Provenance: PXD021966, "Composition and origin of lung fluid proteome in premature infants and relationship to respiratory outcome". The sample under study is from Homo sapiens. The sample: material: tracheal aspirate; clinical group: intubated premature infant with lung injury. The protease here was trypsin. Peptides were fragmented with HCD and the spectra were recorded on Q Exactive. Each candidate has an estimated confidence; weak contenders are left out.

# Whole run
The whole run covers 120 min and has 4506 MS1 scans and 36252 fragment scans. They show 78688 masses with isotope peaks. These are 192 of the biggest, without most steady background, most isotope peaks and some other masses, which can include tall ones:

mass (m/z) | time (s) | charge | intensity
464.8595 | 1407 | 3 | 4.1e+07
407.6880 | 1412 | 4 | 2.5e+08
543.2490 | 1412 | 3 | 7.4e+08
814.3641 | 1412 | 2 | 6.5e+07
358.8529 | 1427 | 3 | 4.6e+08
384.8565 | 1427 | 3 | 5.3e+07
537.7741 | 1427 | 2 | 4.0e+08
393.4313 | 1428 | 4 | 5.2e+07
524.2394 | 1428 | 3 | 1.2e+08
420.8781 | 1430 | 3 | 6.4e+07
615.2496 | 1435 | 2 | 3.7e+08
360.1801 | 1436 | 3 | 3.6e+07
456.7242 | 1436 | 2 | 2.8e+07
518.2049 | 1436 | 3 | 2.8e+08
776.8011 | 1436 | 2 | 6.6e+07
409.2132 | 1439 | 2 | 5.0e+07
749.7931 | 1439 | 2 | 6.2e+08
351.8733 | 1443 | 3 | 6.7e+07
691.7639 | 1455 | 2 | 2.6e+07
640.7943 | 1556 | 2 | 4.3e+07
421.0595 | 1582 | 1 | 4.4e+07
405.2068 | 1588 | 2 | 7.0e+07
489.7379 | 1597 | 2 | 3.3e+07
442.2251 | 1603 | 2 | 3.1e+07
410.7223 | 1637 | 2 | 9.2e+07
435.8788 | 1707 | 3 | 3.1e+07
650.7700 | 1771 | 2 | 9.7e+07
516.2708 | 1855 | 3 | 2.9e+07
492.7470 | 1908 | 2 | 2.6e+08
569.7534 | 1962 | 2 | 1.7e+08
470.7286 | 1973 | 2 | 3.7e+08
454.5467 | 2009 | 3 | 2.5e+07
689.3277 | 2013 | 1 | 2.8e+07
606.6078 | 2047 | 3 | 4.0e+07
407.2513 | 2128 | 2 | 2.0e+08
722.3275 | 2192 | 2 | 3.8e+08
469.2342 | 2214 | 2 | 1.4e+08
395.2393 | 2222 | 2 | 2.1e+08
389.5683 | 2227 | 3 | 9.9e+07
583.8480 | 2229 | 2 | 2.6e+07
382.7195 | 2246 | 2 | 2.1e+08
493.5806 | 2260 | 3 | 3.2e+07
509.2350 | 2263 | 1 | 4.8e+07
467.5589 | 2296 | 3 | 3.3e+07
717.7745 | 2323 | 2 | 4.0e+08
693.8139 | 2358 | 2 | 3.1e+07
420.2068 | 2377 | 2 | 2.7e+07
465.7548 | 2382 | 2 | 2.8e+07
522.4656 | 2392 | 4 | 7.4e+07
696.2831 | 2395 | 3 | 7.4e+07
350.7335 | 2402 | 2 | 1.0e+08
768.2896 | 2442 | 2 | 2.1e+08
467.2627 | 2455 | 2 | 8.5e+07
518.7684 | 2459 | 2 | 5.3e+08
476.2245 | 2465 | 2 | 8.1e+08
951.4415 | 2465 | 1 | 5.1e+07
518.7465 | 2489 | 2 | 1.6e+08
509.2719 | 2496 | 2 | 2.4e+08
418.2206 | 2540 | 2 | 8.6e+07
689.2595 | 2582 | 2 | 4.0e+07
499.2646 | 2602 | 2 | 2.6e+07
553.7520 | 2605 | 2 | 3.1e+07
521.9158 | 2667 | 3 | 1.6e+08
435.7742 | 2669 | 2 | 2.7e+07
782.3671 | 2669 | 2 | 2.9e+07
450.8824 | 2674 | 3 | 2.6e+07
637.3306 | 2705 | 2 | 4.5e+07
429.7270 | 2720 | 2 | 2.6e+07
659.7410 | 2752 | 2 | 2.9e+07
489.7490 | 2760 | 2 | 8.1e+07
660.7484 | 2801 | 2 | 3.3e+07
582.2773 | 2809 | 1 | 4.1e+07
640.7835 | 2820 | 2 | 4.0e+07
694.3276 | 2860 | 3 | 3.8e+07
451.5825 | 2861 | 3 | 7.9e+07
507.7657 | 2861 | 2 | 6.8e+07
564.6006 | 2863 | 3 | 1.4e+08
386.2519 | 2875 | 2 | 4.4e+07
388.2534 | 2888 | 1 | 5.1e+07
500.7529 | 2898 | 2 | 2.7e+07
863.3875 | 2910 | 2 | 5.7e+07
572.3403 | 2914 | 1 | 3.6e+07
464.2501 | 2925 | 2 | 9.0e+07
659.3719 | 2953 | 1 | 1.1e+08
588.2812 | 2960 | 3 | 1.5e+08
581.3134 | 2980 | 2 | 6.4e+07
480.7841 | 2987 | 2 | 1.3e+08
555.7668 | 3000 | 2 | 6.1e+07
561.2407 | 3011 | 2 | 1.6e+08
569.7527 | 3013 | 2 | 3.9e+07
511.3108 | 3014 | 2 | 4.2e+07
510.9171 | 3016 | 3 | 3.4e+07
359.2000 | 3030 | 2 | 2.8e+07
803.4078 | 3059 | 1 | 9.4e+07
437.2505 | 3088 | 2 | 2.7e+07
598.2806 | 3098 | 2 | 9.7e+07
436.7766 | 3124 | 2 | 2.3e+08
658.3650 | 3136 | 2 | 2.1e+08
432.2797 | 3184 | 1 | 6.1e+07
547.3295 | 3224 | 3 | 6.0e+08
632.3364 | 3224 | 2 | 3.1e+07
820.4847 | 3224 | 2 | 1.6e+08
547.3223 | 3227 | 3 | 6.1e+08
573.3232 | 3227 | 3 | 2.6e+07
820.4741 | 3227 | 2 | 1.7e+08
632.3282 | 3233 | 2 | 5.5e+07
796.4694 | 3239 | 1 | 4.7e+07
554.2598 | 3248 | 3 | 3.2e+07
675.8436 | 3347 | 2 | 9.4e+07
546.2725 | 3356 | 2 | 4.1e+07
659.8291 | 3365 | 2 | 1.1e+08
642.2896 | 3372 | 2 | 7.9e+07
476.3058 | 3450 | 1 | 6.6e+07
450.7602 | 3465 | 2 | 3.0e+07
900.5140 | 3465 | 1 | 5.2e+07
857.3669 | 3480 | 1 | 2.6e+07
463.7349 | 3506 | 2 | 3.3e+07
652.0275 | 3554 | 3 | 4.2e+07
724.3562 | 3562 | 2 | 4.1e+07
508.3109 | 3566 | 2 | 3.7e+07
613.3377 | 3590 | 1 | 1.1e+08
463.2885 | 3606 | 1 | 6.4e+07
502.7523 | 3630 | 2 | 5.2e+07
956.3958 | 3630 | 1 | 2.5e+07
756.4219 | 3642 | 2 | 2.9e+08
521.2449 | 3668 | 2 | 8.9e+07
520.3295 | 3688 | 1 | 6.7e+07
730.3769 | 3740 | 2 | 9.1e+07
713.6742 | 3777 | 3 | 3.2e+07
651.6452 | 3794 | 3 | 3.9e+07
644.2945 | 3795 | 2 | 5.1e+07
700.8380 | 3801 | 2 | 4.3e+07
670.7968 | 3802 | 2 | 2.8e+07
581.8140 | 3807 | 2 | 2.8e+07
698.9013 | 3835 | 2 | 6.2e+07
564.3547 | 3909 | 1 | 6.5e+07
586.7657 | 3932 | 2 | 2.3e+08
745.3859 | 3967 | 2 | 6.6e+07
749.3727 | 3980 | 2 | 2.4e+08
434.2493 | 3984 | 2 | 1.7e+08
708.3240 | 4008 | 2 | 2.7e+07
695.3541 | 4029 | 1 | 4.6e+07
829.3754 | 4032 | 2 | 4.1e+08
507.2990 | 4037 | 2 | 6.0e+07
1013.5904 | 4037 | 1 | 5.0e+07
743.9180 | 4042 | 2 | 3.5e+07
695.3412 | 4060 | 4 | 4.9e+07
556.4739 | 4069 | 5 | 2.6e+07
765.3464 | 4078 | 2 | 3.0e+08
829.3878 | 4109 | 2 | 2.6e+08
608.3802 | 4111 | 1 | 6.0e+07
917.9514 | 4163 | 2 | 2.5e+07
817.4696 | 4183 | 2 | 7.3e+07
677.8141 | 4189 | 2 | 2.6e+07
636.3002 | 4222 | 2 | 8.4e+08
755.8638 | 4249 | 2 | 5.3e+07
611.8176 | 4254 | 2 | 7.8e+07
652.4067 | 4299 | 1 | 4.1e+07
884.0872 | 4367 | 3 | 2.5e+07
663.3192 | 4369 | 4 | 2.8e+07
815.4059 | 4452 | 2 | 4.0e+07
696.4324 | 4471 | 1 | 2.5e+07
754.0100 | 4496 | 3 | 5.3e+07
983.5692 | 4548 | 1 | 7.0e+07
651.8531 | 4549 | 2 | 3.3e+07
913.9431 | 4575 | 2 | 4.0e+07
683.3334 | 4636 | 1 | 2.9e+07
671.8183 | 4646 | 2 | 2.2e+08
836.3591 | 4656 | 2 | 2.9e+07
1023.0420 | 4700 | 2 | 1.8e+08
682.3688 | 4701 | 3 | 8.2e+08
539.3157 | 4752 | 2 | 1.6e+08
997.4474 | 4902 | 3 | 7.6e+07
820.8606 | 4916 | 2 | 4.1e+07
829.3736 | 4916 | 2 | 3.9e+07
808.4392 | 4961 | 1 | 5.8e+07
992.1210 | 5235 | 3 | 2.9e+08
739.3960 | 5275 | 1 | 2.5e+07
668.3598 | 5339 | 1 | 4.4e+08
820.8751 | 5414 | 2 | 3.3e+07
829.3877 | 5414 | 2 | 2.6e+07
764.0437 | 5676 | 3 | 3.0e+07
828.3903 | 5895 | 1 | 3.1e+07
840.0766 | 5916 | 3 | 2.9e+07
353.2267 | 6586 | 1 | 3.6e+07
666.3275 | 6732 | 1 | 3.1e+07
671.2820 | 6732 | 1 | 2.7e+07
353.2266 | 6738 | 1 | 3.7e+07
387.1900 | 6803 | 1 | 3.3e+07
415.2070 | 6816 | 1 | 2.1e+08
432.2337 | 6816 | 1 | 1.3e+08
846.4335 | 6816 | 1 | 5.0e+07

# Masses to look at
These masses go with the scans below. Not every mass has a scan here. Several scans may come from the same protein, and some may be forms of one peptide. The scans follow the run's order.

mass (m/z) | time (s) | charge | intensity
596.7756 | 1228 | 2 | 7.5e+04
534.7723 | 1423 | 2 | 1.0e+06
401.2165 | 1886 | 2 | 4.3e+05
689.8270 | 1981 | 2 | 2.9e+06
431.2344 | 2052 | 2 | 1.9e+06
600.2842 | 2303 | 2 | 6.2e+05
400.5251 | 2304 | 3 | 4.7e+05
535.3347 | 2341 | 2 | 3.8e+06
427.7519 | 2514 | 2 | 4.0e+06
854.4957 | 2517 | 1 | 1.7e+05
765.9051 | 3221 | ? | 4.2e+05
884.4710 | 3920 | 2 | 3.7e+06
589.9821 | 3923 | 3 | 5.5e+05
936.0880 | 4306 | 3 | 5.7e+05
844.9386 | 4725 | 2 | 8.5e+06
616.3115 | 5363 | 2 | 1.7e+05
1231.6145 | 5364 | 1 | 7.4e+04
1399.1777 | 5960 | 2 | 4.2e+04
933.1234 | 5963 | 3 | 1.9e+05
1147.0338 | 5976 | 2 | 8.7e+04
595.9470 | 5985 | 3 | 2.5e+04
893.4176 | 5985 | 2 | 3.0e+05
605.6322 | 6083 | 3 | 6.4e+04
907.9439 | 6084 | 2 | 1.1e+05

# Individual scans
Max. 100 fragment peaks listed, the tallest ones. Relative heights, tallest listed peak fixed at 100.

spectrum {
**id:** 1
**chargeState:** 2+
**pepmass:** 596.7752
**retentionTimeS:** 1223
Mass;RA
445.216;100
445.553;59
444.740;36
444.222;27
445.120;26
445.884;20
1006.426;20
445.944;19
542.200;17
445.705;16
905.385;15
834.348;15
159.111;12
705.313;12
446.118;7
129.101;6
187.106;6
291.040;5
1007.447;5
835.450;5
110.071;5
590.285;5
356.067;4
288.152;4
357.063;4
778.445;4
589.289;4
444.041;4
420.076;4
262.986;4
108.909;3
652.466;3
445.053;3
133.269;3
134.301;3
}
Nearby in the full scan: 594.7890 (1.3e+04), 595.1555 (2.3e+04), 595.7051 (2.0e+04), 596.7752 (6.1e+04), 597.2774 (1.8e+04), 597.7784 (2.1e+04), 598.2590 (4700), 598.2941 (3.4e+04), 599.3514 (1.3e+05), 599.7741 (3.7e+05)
Rank 1: SVTAEDEGTQR
Match confidence: high, 99%
From: Intercellular adhesion molecule 1 (ICAM1, P05362)
Labelled peaks: 159.111 a2+, 187.106 b2+, 288.152 b3+, 444.222 y4-NH3+, 590.285 y5+, 705.313 y6+, 834.348 y7+, 905.385 y8+, 1006.426 y9+

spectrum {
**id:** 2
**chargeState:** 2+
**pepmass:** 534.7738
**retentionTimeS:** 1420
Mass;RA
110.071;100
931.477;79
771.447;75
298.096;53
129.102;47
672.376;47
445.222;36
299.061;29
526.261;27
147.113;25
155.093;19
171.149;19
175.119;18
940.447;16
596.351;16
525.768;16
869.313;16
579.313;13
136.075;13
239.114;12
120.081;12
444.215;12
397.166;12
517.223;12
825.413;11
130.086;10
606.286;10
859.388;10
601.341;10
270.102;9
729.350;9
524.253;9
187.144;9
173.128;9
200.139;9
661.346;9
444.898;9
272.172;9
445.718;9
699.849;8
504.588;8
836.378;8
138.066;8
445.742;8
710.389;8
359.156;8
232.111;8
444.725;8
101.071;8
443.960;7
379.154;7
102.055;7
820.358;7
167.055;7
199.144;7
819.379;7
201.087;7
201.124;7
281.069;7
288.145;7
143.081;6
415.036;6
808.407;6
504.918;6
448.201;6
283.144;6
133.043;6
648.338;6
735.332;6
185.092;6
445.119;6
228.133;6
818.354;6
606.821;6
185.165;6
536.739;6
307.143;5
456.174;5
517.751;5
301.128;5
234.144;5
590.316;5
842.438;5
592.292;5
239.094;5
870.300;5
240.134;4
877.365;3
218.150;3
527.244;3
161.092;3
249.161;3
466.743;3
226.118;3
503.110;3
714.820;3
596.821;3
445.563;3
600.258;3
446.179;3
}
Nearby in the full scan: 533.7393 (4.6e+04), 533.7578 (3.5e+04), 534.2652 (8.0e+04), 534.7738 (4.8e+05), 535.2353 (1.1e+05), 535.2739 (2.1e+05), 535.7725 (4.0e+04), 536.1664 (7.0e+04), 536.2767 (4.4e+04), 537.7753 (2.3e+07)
Rank 1: HC[Carbamidomethyl]VANVNVR
Match confidence: high, 99%
From: Neutrophil elastase (ELANE, P08246)
Labelled peaks: 110.071 imm. H, 133.043 imm. C(cam), 175.119 y1+, 270.102 a2+, 298.096 b2+, 379.154 b3-H2O+, 397.166 b3+, 525.768 parent-H2O++, 526.261 parent-NH3++, 601.341 y5+, 672.376 y6+, 771.447 y7+, 931.477 y8+

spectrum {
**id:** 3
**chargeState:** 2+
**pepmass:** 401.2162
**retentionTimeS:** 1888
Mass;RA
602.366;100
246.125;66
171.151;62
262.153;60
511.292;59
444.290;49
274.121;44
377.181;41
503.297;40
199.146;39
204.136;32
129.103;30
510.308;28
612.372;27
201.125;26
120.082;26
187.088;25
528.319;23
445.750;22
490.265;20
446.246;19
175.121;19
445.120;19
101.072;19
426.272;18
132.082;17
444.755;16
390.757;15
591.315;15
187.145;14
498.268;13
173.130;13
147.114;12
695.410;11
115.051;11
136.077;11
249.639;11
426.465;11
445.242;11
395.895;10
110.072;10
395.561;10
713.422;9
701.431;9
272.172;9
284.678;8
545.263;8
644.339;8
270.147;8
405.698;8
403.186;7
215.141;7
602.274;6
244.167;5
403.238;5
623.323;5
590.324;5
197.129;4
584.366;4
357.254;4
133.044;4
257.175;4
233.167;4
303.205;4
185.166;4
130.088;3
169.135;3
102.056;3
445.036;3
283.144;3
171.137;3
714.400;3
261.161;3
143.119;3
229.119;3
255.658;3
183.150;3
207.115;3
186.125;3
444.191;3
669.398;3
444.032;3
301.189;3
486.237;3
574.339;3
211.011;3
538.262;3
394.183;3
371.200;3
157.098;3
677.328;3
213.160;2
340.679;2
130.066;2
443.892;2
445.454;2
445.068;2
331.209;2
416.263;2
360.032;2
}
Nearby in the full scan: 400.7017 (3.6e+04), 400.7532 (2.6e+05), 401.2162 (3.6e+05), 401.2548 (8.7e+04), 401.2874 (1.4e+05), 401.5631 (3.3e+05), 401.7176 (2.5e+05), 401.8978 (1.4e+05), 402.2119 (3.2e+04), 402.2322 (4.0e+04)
Rank 1: SWQPVGK
Match confidence: fairly high, 95%
From: Intercellular adhesion molecule 1 (ICAM1, P05362)
Labelled peaks: 101.072 imm. Q, 129.103 y1-H2O+, 130.088 y1-NH3+, 147.114 y1+, 186.125 y2-H2O+, 204.136 y2+, 246.125 a2+, 274.121 b2+, 303.205 y3+, 511.292 y5-NH3+, 528.319 y5+, 714.400 y6+

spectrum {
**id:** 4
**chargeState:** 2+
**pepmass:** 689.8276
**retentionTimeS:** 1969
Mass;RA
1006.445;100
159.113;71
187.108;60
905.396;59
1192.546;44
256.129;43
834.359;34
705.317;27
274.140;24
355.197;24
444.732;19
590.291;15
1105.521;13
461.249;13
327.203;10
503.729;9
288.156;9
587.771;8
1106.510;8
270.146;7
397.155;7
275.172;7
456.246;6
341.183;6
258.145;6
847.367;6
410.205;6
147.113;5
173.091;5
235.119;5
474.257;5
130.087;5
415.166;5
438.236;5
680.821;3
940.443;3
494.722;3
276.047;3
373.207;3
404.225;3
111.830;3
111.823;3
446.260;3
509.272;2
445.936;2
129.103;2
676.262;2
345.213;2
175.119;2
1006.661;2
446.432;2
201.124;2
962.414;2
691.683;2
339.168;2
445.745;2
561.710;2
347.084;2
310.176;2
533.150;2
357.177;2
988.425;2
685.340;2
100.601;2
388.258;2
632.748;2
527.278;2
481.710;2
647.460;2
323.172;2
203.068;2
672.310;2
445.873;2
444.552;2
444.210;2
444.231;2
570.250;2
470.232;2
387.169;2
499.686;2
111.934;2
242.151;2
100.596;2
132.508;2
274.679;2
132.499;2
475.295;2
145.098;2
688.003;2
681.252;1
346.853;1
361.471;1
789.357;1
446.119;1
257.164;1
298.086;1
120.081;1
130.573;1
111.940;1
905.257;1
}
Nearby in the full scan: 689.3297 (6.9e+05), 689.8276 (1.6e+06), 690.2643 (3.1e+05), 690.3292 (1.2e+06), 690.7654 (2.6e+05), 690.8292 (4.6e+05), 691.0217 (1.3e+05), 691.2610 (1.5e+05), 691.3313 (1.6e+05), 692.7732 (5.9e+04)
Against scan 1, the neutral mass is about 186.10 Da heavier. Recurring here: that scan's b2+, y5+, y6+, y7+, y8+ and y9+. Shifted by that mass: scan 1's b3+ to 474.257 (b5+ here).
Rank 1: SVSVTAEDEGTQR
Match confidence: high, 99%
From: Intercellular adhesion molecule 1 (ICAM1, P05362)
Labelled peaks: 145.098 int. TA-CO, 159.113 a2+, 173.091 int. TA, 175.119 y1+, 187.108 b2+, 201.124 int. VT, 256.129 b3-H2O+, 270.146 int. SVT-H2O, 274.140 b3+, 288.156 int. SVT, 345.213 a4+, 355.197 b4-H2O+, 373.207 b4+, 404.225 y3+, 446.260 a5+, 456.246 b5-H2O+, 461.249 y4+, 474.257 b5+, 494.722 y9-H2O++, 503.729 y9++, 527.278 b6-H2O+, 587.771 y11-H2O++, 590.291 y5+, 680.821 parent-H2O++, 705.317 y6+, 789.357 b8+, 834.359 y7+, 905.396 y8+, 988.425 y9-H2O+, 1006.445 y9+, 1105.521 y10+, 1192.546 y11+

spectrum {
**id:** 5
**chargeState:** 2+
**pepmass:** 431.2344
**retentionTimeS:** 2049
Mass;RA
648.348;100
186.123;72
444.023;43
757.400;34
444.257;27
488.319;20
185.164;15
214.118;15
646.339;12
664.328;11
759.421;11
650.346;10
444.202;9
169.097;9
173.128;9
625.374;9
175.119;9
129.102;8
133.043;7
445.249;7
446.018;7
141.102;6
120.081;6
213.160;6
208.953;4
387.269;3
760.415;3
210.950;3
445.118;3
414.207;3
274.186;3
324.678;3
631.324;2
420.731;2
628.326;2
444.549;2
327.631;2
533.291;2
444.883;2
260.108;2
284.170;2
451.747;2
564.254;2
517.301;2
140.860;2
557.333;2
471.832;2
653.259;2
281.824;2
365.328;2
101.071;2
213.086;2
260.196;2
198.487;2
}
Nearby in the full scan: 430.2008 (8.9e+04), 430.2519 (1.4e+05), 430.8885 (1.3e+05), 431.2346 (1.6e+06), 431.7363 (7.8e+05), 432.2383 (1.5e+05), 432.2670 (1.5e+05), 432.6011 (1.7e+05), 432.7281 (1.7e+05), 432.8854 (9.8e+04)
Rank 1: NVC[Carbamidomethyl]TLVR
Match confidence: high, 98%
From: Neutrophil elastase (ELANE, P08246)
Labelled peaks: 133.043 imm. C(cam), 175.119 y1+, 185.164 int. LV-CO, 186.123 a2+, 213.160 int. LV, 214.118 b2+, 260.108 int. VC[Carbamidomethyl], 274.186 y2+, 324.678 y5++, 387.269 y3+, 488.319 y4+, 631.324 y5-NH3+, 648.348 y5+

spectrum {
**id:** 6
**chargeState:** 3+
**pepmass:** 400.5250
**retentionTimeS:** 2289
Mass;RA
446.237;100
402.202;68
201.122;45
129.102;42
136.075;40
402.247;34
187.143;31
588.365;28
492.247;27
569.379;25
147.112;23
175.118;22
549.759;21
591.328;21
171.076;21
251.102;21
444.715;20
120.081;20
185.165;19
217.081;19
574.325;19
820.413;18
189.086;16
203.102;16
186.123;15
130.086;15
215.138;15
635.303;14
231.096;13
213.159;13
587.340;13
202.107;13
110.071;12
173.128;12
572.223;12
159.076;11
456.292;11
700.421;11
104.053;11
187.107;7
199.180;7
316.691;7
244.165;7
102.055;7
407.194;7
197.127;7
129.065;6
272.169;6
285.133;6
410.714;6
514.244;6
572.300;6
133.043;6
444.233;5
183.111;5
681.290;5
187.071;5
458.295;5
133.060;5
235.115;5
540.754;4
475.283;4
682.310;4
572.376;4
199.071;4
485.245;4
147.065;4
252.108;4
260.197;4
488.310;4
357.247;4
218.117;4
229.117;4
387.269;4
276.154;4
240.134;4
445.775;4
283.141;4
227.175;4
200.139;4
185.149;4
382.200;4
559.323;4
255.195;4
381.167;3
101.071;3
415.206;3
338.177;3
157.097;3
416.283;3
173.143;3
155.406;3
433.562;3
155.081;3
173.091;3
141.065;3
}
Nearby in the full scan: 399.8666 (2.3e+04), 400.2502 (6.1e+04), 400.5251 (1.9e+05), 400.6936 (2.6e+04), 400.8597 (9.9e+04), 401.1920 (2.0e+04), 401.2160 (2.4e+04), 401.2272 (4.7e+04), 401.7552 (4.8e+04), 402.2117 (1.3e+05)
Rank 1: TDYGKDLMEK
Match confidence: high, 99%
From: Apolipoprotein A-II (APOA2, P02652)
Labelled peaks: 102.055 imm. E, 104.053 imm. M, 129.102 y1-H2O+, 130.086 y1-NH3+, 136.075 imm. Y, 147.112 y1+, 189.086 a2+, 199.071 b2-H2O+, 217.081 b2+, 276.154 y2+, 382.200 y6++, 402.202 y7-NH3++, 407.194 y3+, 410.714 y7++, 492.247 y8++, 540.754 y9-H2O++, 549.759 y9++, 635.303 y5+, 820.413 y7+

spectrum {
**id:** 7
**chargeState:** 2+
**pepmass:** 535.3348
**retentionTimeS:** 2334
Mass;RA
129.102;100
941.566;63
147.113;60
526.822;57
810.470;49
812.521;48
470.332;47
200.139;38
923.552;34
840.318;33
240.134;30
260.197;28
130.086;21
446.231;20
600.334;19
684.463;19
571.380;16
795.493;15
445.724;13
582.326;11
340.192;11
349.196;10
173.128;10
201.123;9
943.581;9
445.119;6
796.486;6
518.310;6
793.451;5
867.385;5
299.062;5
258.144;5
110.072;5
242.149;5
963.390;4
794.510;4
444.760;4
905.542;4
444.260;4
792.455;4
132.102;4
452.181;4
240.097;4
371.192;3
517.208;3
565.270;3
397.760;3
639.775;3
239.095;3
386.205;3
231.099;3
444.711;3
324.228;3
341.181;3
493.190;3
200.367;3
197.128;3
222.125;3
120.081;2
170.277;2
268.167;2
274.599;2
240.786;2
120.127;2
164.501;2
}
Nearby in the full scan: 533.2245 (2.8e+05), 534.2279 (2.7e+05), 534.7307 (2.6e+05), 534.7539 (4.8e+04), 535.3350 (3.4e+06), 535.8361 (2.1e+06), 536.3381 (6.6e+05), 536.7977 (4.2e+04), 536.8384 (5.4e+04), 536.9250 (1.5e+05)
Rank 1: KEQLTPLIK
Match confidence: high, 99%
From: Apolipoprotein A-II (APOA2, P02652)
Labelled peaks: 129.102 y1-H2O+, 130.086 y1-NH3+, 147.113 y1+, 240.134 b2-H2O+, 242.149 int. QL, 258.144 b2+, 260.197 y2+, 324.228 int. PLI, 340.192 b6-H2O++, 349.196 b6++, 371.192 int. EQL, 386.205 b3+, 397.760 y7-H2O++, 470.332 y4+, 526.822 parent-NH3++, 571.380 y5+, 582.326 b5-H2O+, 600.334 b5+, 684.463 y6+, 792.455 b7-H2O+, 793.451 b7-NH3+, 794.510 y7-H2O+, 795.493 y7-NH3+, 810.470 b7+, 812.521 y7+, 905.542 b8-H2O+, 923.552 b8+, 941.566 y8+

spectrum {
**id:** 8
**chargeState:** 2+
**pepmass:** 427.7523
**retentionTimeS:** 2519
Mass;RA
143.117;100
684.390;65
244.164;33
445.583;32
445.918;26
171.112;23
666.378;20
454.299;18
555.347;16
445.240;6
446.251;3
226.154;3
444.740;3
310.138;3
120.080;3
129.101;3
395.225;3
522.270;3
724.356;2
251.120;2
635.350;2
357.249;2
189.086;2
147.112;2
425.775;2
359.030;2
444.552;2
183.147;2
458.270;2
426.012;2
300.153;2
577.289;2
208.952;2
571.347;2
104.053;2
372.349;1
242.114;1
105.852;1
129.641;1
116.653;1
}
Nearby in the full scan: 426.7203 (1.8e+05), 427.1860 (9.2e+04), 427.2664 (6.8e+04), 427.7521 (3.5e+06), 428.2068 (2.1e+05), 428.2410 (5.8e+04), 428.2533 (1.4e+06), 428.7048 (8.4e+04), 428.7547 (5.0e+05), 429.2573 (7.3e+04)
Rank 1: GIETPLPK
Match confidence: high, 99%
From: Intercellular adhesion molecule 1 (ICAM1, P05362)
Labelled peaks: 129.101 y1-H2O+, 143.117 a2+, 147.112 y1+, 171.112 b2+, 226.154 y2-H2O+, 244.164 y2+, 300.153 b3+, 357.249 y3+, 454.299 y4+, 555.347 y5+, 666.378 y6-H2O+, 684.390 y6+

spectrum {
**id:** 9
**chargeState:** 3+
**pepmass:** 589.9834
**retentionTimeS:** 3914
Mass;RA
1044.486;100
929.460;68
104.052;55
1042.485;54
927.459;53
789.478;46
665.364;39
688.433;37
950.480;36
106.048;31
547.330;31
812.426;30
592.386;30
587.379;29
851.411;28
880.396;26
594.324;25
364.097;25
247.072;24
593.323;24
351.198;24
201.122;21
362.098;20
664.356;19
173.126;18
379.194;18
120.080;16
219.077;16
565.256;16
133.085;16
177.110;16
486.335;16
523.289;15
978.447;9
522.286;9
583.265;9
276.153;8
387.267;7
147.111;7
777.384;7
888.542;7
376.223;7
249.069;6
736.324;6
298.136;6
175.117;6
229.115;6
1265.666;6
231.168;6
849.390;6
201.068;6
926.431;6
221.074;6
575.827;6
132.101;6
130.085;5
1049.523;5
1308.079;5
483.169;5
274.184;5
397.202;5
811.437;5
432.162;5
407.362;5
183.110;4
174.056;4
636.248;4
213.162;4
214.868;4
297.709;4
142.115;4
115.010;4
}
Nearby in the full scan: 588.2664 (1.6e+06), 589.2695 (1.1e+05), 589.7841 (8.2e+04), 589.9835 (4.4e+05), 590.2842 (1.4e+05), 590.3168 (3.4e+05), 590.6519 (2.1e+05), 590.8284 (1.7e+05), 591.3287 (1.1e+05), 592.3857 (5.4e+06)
Rank 1: EPAVGEPAEVTTTVLVR
Match confidence: high, 99%
From: Intercellular adhesion molecule 1 (ICAM1, P05362)
Labelled peaks: 175.117 y1+, 274.184 y2+, 298.136 b3+, 379.194 b4-H2O+, 387.267 y3+, 397.202 b4+, 486.335 y4+, 565.256 b6-H2O+, 583.265 b6+, 587.379 y5+, 688.433 y6+, 789.478 y7+, 811.437 y16-NH3++, 880.396 b9+, 888.542 y8+

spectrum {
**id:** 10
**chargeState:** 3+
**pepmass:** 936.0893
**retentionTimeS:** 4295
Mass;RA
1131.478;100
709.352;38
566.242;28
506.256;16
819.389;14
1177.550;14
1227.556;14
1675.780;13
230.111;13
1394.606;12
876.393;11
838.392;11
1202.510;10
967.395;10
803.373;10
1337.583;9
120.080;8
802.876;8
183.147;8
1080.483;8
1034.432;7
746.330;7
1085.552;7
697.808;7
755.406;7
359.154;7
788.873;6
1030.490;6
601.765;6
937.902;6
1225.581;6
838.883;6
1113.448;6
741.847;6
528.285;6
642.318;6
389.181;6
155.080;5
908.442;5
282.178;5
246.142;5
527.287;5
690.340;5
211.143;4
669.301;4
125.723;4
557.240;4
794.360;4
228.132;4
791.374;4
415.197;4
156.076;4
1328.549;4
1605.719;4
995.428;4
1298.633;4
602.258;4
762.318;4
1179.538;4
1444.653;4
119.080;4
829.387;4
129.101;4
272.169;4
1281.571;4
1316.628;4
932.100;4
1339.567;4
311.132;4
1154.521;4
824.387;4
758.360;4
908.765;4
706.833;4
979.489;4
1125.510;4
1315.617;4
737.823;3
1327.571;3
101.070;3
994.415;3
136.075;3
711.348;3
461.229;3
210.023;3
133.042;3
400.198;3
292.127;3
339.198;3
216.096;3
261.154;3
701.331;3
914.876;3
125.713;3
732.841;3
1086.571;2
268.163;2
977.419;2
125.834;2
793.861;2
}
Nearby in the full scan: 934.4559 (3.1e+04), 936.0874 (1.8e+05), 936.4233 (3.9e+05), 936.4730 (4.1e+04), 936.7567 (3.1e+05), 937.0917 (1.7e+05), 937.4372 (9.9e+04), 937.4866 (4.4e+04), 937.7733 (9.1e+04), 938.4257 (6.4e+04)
Rank 1: unassigned

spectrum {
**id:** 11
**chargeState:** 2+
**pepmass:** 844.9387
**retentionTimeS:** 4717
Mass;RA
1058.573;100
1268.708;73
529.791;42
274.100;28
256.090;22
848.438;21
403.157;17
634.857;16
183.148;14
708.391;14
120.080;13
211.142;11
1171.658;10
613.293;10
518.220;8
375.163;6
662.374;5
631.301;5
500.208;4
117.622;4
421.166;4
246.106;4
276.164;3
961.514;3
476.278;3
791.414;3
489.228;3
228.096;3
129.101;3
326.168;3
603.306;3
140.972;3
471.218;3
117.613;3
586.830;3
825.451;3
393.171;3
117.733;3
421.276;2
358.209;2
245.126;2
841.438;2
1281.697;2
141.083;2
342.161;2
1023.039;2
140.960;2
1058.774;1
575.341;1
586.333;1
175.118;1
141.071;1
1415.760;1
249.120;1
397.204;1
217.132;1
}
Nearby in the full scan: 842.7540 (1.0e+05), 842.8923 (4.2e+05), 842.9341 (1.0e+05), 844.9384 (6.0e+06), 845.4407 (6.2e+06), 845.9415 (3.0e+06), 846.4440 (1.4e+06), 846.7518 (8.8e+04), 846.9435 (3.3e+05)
Rank 1: DGTFPLPIGESVTVTR
Match confidence: high, 99%
From: Intercellular adhesion molecule 1 (ICAM1, P05362)
Labelled peaks: 120.080 imm. F, 175.118 y1+, 183.148 int. PL-CO, 211.142 int. PL, 217.132 int. FP-CO, 245.126 int. FP, 246.106 a3+, 249.120 int. TF, 256.090 b3-H2O+, 274.100 b3+, 276.164 y2+, 358.209 y3-NH3+, 393.171 a4+, 397.204 int. PIGE, 403.157 b4-H2O+, 421.166 b4+, 421.276 int. PLPI, 476.278 y4+, 500.208 b5-H2O+, 518.220 b5+, 529.791 y10++, 575.341 y5+, 586.333 y11++, 603.306 a6+, 613.293 b6-H2O+, 631.301 b6+, 634.857 y12++, 662.374 y6+, 708.391 y13++, 791.414 y7+, 841.438 b8+, 848.438 y8+, 961.514 y9+, 1058.573 y10+, 1171.658 y11+, 1268.708 y12+

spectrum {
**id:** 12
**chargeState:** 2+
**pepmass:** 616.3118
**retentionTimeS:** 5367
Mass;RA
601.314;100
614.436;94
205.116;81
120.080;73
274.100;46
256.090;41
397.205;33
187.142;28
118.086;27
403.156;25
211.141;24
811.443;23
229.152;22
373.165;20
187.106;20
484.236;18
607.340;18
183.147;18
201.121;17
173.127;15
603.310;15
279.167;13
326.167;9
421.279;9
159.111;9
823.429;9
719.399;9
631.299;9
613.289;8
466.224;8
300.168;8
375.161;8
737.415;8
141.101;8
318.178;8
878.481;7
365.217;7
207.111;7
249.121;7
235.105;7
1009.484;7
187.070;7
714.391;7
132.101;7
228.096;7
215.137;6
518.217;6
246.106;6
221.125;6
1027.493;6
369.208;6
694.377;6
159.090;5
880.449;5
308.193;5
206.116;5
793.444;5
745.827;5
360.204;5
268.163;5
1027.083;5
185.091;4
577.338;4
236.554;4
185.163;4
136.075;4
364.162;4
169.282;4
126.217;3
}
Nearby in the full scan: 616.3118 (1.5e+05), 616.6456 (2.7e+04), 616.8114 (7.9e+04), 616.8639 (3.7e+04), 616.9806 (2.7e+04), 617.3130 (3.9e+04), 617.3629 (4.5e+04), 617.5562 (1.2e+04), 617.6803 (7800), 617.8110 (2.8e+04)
Compared with scan 11, the neutral mass is about 457.25 Da lighter. Recurring here: scan 11's b3+, b5+ and b6+. Moved by the same mass: that scan's y5+ to 118.086 (y1+ here), y6+ to 205.116 (y2+ here), y10+ to 601.314 (y6+ here), y11+ to 714.391 (y7+ here), y12+ to 811.443 (y8+ here).
Rank 1: DGTFPLPIGESV
Match confidence: high, 99%
From: Intercellular adhesion molecule 1 (ICAM1, P05362)
Labelled peaks: 118.086 y1+, 120.080 imm. F, 183.147 int. PL-CO, 187.070 int. GE, 187.106 y2-H2O+, 205.116 y2+, 211.141 int. PL, 221.125 int. TF-CO, 246.106 a3+, 249.121 int. TF, 256.090 b3-H2O+, 268.163 int. PIG, 274.100 b3+, 308.193 int. PLP, 373.165 y4-H2O+, 397.205 int. PIGE, 403.156 b4-H2O+, 421.279 int. PLPI, 484.236 int. PIGES, 518.217 b5+, 601.314 y6+, 607.340 int. PLPIGE, 613.289 b6-H2O+, 631.299 b6+, 714.391 y7+, 793.444 y8-H2O+, 811.443 y8+, 823.429 b8-H2O+, 880.449 b9-H2O+, 1009.484 b10-H2O+, 1027.493 b10+

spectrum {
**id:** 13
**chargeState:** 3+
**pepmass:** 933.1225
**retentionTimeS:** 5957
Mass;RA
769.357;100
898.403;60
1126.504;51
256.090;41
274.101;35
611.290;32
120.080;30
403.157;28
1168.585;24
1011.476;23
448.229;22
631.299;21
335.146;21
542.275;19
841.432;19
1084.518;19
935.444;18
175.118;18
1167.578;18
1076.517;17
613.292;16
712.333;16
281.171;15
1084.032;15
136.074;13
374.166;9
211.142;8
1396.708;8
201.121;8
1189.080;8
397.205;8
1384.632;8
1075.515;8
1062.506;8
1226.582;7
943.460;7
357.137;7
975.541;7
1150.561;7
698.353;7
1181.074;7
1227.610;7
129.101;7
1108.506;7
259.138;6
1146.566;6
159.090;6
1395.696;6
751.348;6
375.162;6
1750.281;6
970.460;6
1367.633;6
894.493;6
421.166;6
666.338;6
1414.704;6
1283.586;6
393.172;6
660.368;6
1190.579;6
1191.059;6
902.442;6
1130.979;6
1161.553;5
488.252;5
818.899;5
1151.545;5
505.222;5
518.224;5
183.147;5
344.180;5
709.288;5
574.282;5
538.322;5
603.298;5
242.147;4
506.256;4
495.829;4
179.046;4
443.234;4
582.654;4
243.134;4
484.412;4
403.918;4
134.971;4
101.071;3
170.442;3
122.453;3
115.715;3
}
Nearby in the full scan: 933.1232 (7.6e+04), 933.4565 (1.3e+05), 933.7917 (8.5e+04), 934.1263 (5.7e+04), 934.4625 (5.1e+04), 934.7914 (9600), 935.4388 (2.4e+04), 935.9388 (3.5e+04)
Compared with scan 11, the neutral mass is about 1108.48 Da heavier. The peaks in common include scan 11's b3+, b4+, b5+, b6+, b8+ and y1+. Shifted by that mass, divided by the ion's charge: scan 11's y2+ to 1384.632 (y11+ here), y10++ to 1084.032 (y19++ here), y12++ to 1189.080 (y21++ here).
Rank 1: DGTFPLPIGESVTVTR[Deamidated]DLEGTYLC[Carbamidomethyl]R
Match confidence: fairly high, 90%
From: Intercellular adhesion molecule 1 (ICAM1, P05362)
Labelled peaks: 120.080 imm. F, 136.074 imm. Y, 175.118 y1+, 183.147 int. PL-CO, 201.121 int. VT, 211.142 int. PL, 256.090 b3-H2O+, 259.138 int. TR[Deamidated], 274.101 b3+, 335.146 y2+, 374.166 int. TR[Deamidated]D, 393.172 a4+, 397.205 int. PIGE, 403.157 b4-H2O+, 421.166 b4+, 448.229 y3+, 506.256 y8++, 518.224 b5+, 611.290 y4+, 613.292 b6-H2O+, 631.299 b6+, 712.333 y5+, 751.348 y6-H2O+, 769.357 y6+, 841.432 b8+, 898.403 y7+, 970.460 y17-NH3++, 1011.476 y8+, 1075.515 y19-NH3++, 1084.032 y19++, 1108.506 y9-H2O+, 1126.504 y9+, 1189.080 y21++, 1283.586 y10+, 1367.633 y11-NH3+, 1384.632 y11+, 1395.696 b14-H2O+, 1396.708 b14-H2O+ M+1

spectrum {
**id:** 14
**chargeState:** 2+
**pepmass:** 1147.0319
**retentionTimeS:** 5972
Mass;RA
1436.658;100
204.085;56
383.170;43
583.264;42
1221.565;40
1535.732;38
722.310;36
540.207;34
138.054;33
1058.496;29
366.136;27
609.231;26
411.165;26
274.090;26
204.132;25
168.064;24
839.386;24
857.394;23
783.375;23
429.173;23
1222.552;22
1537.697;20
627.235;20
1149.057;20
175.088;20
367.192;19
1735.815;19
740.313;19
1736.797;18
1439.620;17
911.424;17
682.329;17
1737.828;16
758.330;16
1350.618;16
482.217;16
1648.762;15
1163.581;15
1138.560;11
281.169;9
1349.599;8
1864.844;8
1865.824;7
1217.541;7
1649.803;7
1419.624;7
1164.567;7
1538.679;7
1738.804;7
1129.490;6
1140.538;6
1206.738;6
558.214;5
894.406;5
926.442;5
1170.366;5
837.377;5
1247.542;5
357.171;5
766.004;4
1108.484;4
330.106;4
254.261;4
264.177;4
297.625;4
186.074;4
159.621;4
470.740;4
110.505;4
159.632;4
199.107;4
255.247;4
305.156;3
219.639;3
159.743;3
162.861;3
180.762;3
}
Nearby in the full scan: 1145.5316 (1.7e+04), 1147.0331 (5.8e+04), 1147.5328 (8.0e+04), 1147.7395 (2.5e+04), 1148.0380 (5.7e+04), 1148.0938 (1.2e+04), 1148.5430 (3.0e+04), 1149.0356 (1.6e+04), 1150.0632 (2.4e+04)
Rank 1: EPCVESLVSQYFQTVTDYGK
Match confidence: high, 99%
From: Apolipoprotein A-II (APOA2, P02652)
Labelled peaks: 199.107 a2+, 204.132 y2+, 330.106 b3+, 367.192 y3+, 411.165 b4-H2O+, 429.173 b4+, 482.217 y4+, 540.207 b5-H2O+, 558.214 b5+, 583.264 y5+, 627.235 b6-H2O+, 682.329 y6+, 740.313 b7-H2O+, 758.330 b7+, 783.375 y7+, 839.386 b8-H2O+, 857.394 b8+, 894.406 y8-NH3+, 1058.496 y9+, 1217.541 b11-H2O+, 1221.565 y10+, 1419.624 y12-NH3+, 1436.658 y12+, 1735.815 y15+

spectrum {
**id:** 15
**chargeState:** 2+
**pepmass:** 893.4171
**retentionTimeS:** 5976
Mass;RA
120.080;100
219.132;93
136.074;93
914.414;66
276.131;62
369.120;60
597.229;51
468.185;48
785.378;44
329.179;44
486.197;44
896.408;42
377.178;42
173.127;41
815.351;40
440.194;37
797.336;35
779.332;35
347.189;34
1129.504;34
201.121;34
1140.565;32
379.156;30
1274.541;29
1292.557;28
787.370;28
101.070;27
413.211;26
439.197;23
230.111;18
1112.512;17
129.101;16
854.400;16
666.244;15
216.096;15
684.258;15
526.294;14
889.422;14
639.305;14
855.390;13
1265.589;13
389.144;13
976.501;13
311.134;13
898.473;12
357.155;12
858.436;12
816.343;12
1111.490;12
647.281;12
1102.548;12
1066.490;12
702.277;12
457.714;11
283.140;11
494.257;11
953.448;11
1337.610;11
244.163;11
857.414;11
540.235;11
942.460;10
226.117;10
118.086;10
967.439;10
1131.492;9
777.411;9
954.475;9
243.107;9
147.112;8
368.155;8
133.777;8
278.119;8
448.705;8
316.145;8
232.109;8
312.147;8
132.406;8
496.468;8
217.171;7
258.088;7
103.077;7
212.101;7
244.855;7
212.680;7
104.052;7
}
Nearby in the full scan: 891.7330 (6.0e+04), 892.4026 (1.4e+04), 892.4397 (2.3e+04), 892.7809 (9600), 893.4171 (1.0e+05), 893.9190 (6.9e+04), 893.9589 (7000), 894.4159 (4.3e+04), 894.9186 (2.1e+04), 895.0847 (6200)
Rank 1: EPC[Carbamidomethyl]VESLVSQYFQTV
Match confidence: high, 99%
From: Apolipoprotein A-II (APOA2, P02652)
Labelled peaks: 101.070 imm. Q, 118.086 y1+, 120.080 imm. F, 136.074 imm. Y, 201.121 y2-H2O+, 212.101 int. QT-H2O, 216.096 int. SQ, 219.132 y2+, 230.111 int. QT, 258.088 int. PC[Carbamidomethyl], 276.131 int. FQ, 283.140 int. YF-CO, 311.134 int. YF, 316.145 int. VES, 329.179 y3-H2O+, 347.189 y3+, 357.155 int. PC[Carbamidomethyl]V, 369.120 b3-H2O+, 377.178 int. FQT, 379.156 int. SQY, 389.144 int. C[Carbamidomethyl]VE, 468.185 b4-H2O+, 486.197 b4+, 494.257 y4+, 597.229 b5-H2O+, 639.305 y5-H2O+, 684.258 b6-H2O+, 702.277 b6+, 785.378 y6+, 797.336 b7-H2O+, 815.351 b7+, 854.400 y7-H2O+, 855.390 y7-NH3+, 896.408 b8-H2O+, 914.414 b8+, 953.448 y8-H2O+, 1111.490 b10-H2O+, 1129.504 b10+, 1274.541 b11-H2O+, 1292.557 b11+

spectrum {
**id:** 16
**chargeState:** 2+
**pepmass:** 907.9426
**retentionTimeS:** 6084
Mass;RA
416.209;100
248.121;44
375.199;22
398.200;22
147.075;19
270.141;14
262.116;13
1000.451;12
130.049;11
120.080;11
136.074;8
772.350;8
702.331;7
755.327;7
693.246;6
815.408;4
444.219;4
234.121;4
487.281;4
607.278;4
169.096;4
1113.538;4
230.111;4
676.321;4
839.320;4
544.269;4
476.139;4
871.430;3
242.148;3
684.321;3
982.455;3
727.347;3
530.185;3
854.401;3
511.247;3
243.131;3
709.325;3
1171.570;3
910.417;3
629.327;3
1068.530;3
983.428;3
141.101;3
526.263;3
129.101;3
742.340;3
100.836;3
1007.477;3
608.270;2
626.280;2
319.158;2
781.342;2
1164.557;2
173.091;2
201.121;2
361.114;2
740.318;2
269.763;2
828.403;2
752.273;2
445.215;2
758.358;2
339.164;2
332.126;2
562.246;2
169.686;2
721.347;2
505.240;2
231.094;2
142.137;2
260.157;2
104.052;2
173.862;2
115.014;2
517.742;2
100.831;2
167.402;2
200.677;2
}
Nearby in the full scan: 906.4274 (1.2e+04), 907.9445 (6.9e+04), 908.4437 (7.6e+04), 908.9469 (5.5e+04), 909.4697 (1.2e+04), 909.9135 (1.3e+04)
Rank 1: NFLSYFVELGTQPATQ
Match confidence: high, 99%
From: Apolipoprotein A-II (APOA2, P02652)
Labelled peaks: 120.080 imm. F, 130.049 y1-NH3+, 136.074 imm. Y, 141.101 int. PA-CO, 147.075 y1+, 169.096 int. PA, 173.091 int. AT, 201.121 int. LS, 230.111 y2-H2O+, 231.094 y2-NH3+, 234.121 a2+, 243.131 int. EL, 248.121 y2+, 262.116 b2+, 270.141 int. PAT, 319.158 y3+, 375.199 b3+, 398.200 y4-H2O+, 416.209 y4+, 444.219 b4-H2O+, 511.247 int. FLSY, 544.269 y5+, 607.278 b5-H2O+, 608.270 b5-NH3+, 684.321 y7-H2O+, 702.331 y7+, 755.327 b6-NH3+, 854.401 b7-NH3+, 871.430 b7+, 982.455 b8-H2O+

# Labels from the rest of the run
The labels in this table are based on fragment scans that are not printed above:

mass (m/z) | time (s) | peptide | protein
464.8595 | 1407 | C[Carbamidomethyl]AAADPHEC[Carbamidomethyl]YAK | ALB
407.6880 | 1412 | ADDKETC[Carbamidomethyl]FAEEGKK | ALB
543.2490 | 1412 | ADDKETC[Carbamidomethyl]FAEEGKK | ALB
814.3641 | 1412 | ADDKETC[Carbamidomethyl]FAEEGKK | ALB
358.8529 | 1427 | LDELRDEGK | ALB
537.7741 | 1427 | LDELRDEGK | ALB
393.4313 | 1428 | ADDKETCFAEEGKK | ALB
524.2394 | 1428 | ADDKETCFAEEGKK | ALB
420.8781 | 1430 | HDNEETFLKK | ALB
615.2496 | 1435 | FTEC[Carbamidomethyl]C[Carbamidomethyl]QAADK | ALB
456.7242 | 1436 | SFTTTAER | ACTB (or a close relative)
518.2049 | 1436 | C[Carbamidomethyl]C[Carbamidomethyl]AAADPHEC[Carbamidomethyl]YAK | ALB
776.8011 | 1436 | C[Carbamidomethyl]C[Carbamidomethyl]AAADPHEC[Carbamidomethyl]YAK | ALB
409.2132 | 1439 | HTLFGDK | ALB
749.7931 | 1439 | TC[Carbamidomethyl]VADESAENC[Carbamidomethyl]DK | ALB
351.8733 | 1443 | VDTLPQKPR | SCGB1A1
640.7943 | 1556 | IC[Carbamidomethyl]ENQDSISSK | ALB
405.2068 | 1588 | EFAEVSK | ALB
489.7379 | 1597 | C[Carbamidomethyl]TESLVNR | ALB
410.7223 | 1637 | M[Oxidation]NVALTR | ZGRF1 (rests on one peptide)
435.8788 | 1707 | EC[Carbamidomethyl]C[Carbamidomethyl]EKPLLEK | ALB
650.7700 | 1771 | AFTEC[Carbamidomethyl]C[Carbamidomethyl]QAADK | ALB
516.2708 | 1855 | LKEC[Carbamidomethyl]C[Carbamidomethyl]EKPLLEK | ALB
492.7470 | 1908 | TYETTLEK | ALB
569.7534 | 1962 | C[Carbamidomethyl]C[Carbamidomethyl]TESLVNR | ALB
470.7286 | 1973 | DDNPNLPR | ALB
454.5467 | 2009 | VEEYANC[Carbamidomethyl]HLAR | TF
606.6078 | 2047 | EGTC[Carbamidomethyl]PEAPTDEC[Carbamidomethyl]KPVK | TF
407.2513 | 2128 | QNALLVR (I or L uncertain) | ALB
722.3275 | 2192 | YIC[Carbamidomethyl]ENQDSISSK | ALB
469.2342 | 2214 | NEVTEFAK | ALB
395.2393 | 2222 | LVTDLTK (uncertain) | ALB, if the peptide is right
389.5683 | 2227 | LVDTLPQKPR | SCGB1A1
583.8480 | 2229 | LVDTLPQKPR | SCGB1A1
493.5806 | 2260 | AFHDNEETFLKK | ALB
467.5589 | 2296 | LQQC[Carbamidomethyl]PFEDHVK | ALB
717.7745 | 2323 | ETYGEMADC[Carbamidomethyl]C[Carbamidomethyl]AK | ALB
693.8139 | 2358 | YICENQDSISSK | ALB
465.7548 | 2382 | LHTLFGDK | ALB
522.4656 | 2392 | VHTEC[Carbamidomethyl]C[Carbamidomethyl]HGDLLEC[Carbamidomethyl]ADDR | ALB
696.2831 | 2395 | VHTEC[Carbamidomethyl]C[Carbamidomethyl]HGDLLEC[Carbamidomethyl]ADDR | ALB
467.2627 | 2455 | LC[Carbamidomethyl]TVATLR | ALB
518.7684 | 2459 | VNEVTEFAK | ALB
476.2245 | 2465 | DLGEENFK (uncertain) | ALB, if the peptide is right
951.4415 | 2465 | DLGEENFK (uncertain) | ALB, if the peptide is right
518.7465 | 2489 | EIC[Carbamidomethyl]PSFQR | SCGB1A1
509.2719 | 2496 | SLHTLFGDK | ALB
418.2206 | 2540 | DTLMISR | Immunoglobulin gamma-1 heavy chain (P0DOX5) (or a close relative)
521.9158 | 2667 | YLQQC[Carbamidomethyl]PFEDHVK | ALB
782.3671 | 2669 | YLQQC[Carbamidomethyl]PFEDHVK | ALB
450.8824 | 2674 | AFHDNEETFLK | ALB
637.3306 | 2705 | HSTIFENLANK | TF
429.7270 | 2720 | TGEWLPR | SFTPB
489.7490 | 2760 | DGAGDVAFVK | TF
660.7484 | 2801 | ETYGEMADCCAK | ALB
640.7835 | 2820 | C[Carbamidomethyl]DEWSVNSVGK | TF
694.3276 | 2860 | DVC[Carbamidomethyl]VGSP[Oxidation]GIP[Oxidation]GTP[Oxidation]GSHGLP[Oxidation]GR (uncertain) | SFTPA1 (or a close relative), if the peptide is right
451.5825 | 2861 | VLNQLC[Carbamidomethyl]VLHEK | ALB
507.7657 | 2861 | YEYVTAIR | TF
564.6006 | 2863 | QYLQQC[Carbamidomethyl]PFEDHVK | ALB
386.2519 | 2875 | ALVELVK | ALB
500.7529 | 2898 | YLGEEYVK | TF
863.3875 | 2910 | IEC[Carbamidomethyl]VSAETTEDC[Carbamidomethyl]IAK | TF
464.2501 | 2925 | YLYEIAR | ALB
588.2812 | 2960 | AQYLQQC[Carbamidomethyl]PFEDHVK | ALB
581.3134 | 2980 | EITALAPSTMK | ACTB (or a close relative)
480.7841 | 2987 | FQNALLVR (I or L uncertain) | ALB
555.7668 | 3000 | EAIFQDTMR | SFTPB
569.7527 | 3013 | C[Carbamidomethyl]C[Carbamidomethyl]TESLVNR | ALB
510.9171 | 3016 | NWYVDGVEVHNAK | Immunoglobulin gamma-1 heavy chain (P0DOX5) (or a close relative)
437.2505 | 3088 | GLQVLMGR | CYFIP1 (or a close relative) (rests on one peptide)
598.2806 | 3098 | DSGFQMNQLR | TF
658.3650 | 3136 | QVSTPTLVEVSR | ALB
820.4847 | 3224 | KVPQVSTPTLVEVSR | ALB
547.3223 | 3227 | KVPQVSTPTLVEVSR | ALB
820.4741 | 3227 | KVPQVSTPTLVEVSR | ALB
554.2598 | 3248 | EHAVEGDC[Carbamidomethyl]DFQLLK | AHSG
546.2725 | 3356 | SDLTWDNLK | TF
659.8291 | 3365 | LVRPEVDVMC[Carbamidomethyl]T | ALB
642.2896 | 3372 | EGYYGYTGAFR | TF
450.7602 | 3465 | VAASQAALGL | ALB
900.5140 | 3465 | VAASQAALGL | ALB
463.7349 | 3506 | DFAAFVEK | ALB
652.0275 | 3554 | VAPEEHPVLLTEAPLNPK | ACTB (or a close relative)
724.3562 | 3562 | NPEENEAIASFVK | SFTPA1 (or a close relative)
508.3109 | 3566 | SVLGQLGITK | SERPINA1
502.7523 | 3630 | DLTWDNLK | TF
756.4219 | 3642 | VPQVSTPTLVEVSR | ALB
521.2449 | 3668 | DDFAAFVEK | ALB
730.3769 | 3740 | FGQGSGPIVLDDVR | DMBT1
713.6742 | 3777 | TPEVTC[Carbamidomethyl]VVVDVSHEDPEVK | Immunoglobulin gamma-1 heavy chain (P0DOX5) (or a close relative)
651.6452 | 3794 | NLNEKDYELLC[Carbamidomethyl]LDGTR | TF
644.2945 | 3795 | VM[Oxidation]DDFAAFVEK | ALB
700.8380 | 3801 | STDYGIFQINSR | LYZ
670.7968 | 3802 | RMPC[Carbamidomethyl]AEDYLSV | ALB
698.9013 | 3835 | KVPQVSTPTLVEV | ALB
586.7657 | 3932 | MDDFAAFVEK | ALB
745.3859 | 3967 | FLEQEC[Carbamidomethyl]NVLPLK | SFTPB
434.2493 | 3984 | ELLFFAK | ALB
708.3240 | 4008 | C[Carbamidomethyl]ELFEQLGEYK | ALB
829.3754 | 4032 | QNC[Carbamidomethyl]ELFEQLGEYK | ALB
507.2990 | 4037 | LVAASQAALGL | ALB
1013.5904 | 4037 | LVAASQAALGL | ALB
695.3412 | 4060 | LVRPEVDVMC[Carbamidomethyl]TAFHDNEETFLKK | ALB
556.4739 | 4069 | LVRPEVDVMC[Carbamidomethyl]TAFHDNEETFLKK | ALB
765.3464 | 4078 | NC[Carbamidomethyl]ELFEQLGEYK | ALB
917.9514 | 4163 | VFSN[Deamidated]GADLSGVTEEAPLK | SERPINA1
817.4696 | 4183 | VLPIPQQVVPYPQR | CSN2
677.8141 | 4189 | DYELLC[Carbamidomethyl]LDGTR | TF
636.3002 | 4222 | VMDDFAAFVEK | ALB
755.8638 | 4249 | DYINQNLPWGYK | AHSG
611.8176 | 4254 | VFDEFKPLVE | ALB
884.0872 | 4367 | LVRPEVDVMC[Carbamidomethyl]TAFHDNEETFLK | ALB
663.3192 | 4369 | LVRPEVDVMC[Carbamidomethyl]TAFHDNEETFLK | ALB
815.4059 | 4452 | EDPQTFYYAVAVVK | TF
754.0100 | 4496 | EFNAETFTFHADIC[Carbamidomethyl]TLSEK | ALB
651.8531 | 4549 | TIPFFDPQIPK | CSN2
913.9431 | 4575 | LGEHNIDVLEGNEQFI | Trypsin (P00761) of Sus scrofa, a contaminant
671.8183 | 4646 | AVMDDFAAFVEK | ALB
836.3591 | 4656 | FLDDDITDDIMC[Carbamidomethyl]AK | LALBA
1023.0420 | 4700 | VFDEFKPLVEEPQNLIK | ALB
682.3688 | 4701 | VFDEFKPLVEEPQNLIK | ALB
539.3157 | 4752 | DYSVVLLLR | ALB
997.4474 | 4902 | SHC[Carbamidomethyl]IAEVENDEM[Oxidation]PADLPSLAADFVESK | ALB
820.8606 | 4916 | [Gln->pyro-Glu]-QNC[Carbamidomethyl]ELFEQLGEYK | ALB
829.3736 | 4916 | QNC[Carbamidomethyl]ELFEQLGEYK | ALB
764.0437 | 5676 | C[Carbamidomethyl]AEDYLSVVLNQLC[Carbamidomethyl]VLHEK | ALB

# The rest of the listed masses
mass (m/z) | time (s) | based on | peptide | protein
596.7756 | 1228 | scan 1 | SVTAEDEGTQR | ICAM1
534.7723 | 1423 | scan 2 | HC[Carbamidomethyl]VANVNVR | ELANE
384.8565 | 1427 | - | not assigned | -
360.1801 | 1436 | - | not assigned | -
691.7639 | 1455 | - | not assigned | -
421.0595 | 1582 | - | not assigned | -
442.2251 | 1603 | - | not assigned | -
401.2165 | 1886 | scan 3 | SWQPVGK | ICAM1
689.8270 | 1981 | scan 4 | SVSVTAEDEGTQR | ICAM1
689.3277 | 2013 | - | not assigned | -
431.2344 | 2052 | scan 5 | NVC[Carbamidomethyl]TLVR | ELANE
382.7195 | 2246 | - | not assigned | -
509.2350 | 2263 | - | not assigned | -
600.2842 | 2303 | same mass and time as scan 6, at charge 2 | TDYGKDLMEK | APOA2
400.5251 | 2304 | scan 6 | TDYGKDLMEK | APOA2
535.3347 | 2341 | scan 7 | KEQLTPLIK | APOA2
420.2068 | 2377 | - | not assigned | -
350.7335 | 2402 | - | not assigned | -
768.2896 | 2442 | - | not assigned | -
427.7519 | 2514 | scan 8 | GIETPLPK | ICAM1
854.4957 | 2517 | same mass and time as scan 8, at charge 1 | GIETPLPK | ICAM1
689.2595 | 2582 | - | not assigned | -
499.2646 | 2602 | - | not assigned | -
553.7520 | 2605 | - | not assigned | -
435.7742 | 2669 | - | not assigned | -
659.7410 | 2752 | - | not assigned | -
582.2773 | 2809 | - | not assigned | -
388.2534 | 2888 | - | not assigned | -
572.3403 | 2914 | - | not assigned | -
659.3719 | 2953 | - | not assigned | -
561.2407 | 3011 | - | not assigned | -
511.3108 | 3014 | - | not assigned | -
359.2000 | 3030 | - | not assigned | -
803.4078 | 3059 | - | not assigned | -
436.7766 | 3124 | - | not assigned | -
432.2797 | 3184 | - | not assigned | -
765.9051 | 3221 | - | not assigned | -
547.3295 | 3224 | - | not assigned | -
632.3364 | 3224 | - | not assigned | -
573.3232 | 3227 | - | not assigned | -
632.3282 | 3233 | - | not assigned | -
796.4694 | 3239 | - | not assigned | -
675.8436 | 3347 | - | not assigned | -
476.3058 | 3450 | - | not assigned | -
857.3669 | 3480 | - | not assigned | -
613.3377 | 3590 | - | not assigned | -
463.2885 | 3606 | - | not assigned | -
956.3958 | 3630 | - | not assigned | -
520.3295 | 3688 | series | probably a PEG-type polymer or detergent, one of a series with steps of C2H4O | -
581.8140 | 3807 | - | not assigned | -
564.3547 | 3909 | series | probably a PEG-type polymer or detergent, one of a series with steps of C2H4O | -
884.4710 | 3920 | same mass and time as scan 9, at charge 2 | EPAVGEPAEVTTTVLVR | ICAM1
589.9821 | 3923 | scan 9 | EPAVGEPAEVTTTVLVR | ICAM1
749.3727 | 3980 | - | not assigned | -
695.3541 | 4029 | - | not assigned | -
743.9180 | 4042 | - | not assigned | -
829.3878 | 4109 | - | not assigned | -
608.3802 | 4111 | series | probably a PEG-type polymer or detergent, one of a series with steps of C2H4O | -
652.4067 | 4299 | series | probably a PEG-type polymer or detergent, one of a series with steps of C2H4O | -
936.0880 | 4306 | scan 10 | not assigned | -
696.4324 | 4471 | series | probably a PEG-type polymer or detergent, one of a series with steps of C2H4O | -
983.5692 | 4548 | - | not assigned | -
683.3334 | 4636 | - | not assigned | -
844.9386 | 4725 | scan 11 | DGTFPLPIGESVTVTR | ICAM1
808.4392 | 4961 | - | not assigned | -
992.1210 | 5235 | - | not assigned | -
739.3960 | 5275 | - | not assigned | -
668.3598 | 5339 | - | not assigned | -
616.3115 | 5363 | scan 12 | DGTFPLPIGESV | ICAM1
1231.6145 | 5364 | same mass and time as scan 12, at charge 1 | DGTFPLPIGESV | ICAM1
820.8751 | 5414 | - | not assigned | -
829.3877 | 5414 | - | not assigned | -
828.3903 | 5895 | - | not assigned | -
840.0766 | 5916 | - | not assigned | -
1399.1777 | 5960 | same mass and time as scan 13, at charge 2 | DGTFPLPIGESVTVTR[Deamidated]DLEGTYLC[Carbamidomethyl]R | ICAM1
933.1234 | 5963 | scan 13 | DGTFPLPIGESVTVTR[Deamidated]DLEGTYLC[Carbamidomethyl]R | ICAM1
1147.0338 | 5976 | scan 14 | EPCVESLVSQYFQTVTDYGK | APOA2
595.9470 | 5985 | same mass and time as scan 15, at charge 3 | EPC[Carbamidomethyl]VESLVSQYFQTV | APOA2
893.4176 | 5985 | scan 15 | EPC[Carbamidomethyl]VESLVSQYFQTV | APOA2
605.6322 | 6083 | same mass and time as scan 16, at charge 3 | NFLSYFVELGTQPATQ | APOA2
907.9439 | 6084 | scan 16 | NFLSYFVELGTQPATQ | APOA2
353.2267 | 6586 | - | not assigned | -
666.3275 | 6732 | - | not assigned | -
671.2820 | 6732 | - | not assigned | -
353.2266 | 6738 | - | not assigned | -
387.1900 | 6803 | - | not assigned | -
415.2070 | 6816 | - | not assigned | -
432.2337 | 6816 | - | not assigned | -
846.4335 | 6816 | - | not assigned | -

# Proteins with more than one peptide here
- Scans 1, 3, 4, 8, 9, 11, 12 and 13: 8 peptides of Intercellular adhesion molecule 1 (ICAM1, P05362). These scans cover residues 59-66, 123-129, 160-176, 275-287 and 434-458 of its 532 residues.
- Scans 2 and 5: 2 peptides of Neutrophil elastase (ELANE, P08246). These scans cover residues 70-78 and 185-191 of its 267 residues.
- Scans 6, 7, 14, 15 and 16: 5 peptides of Apolipoprotein A-II (APOA2, P02652). These scans cover residues 27-51, 69-77 and 85-100 of its 100 residues.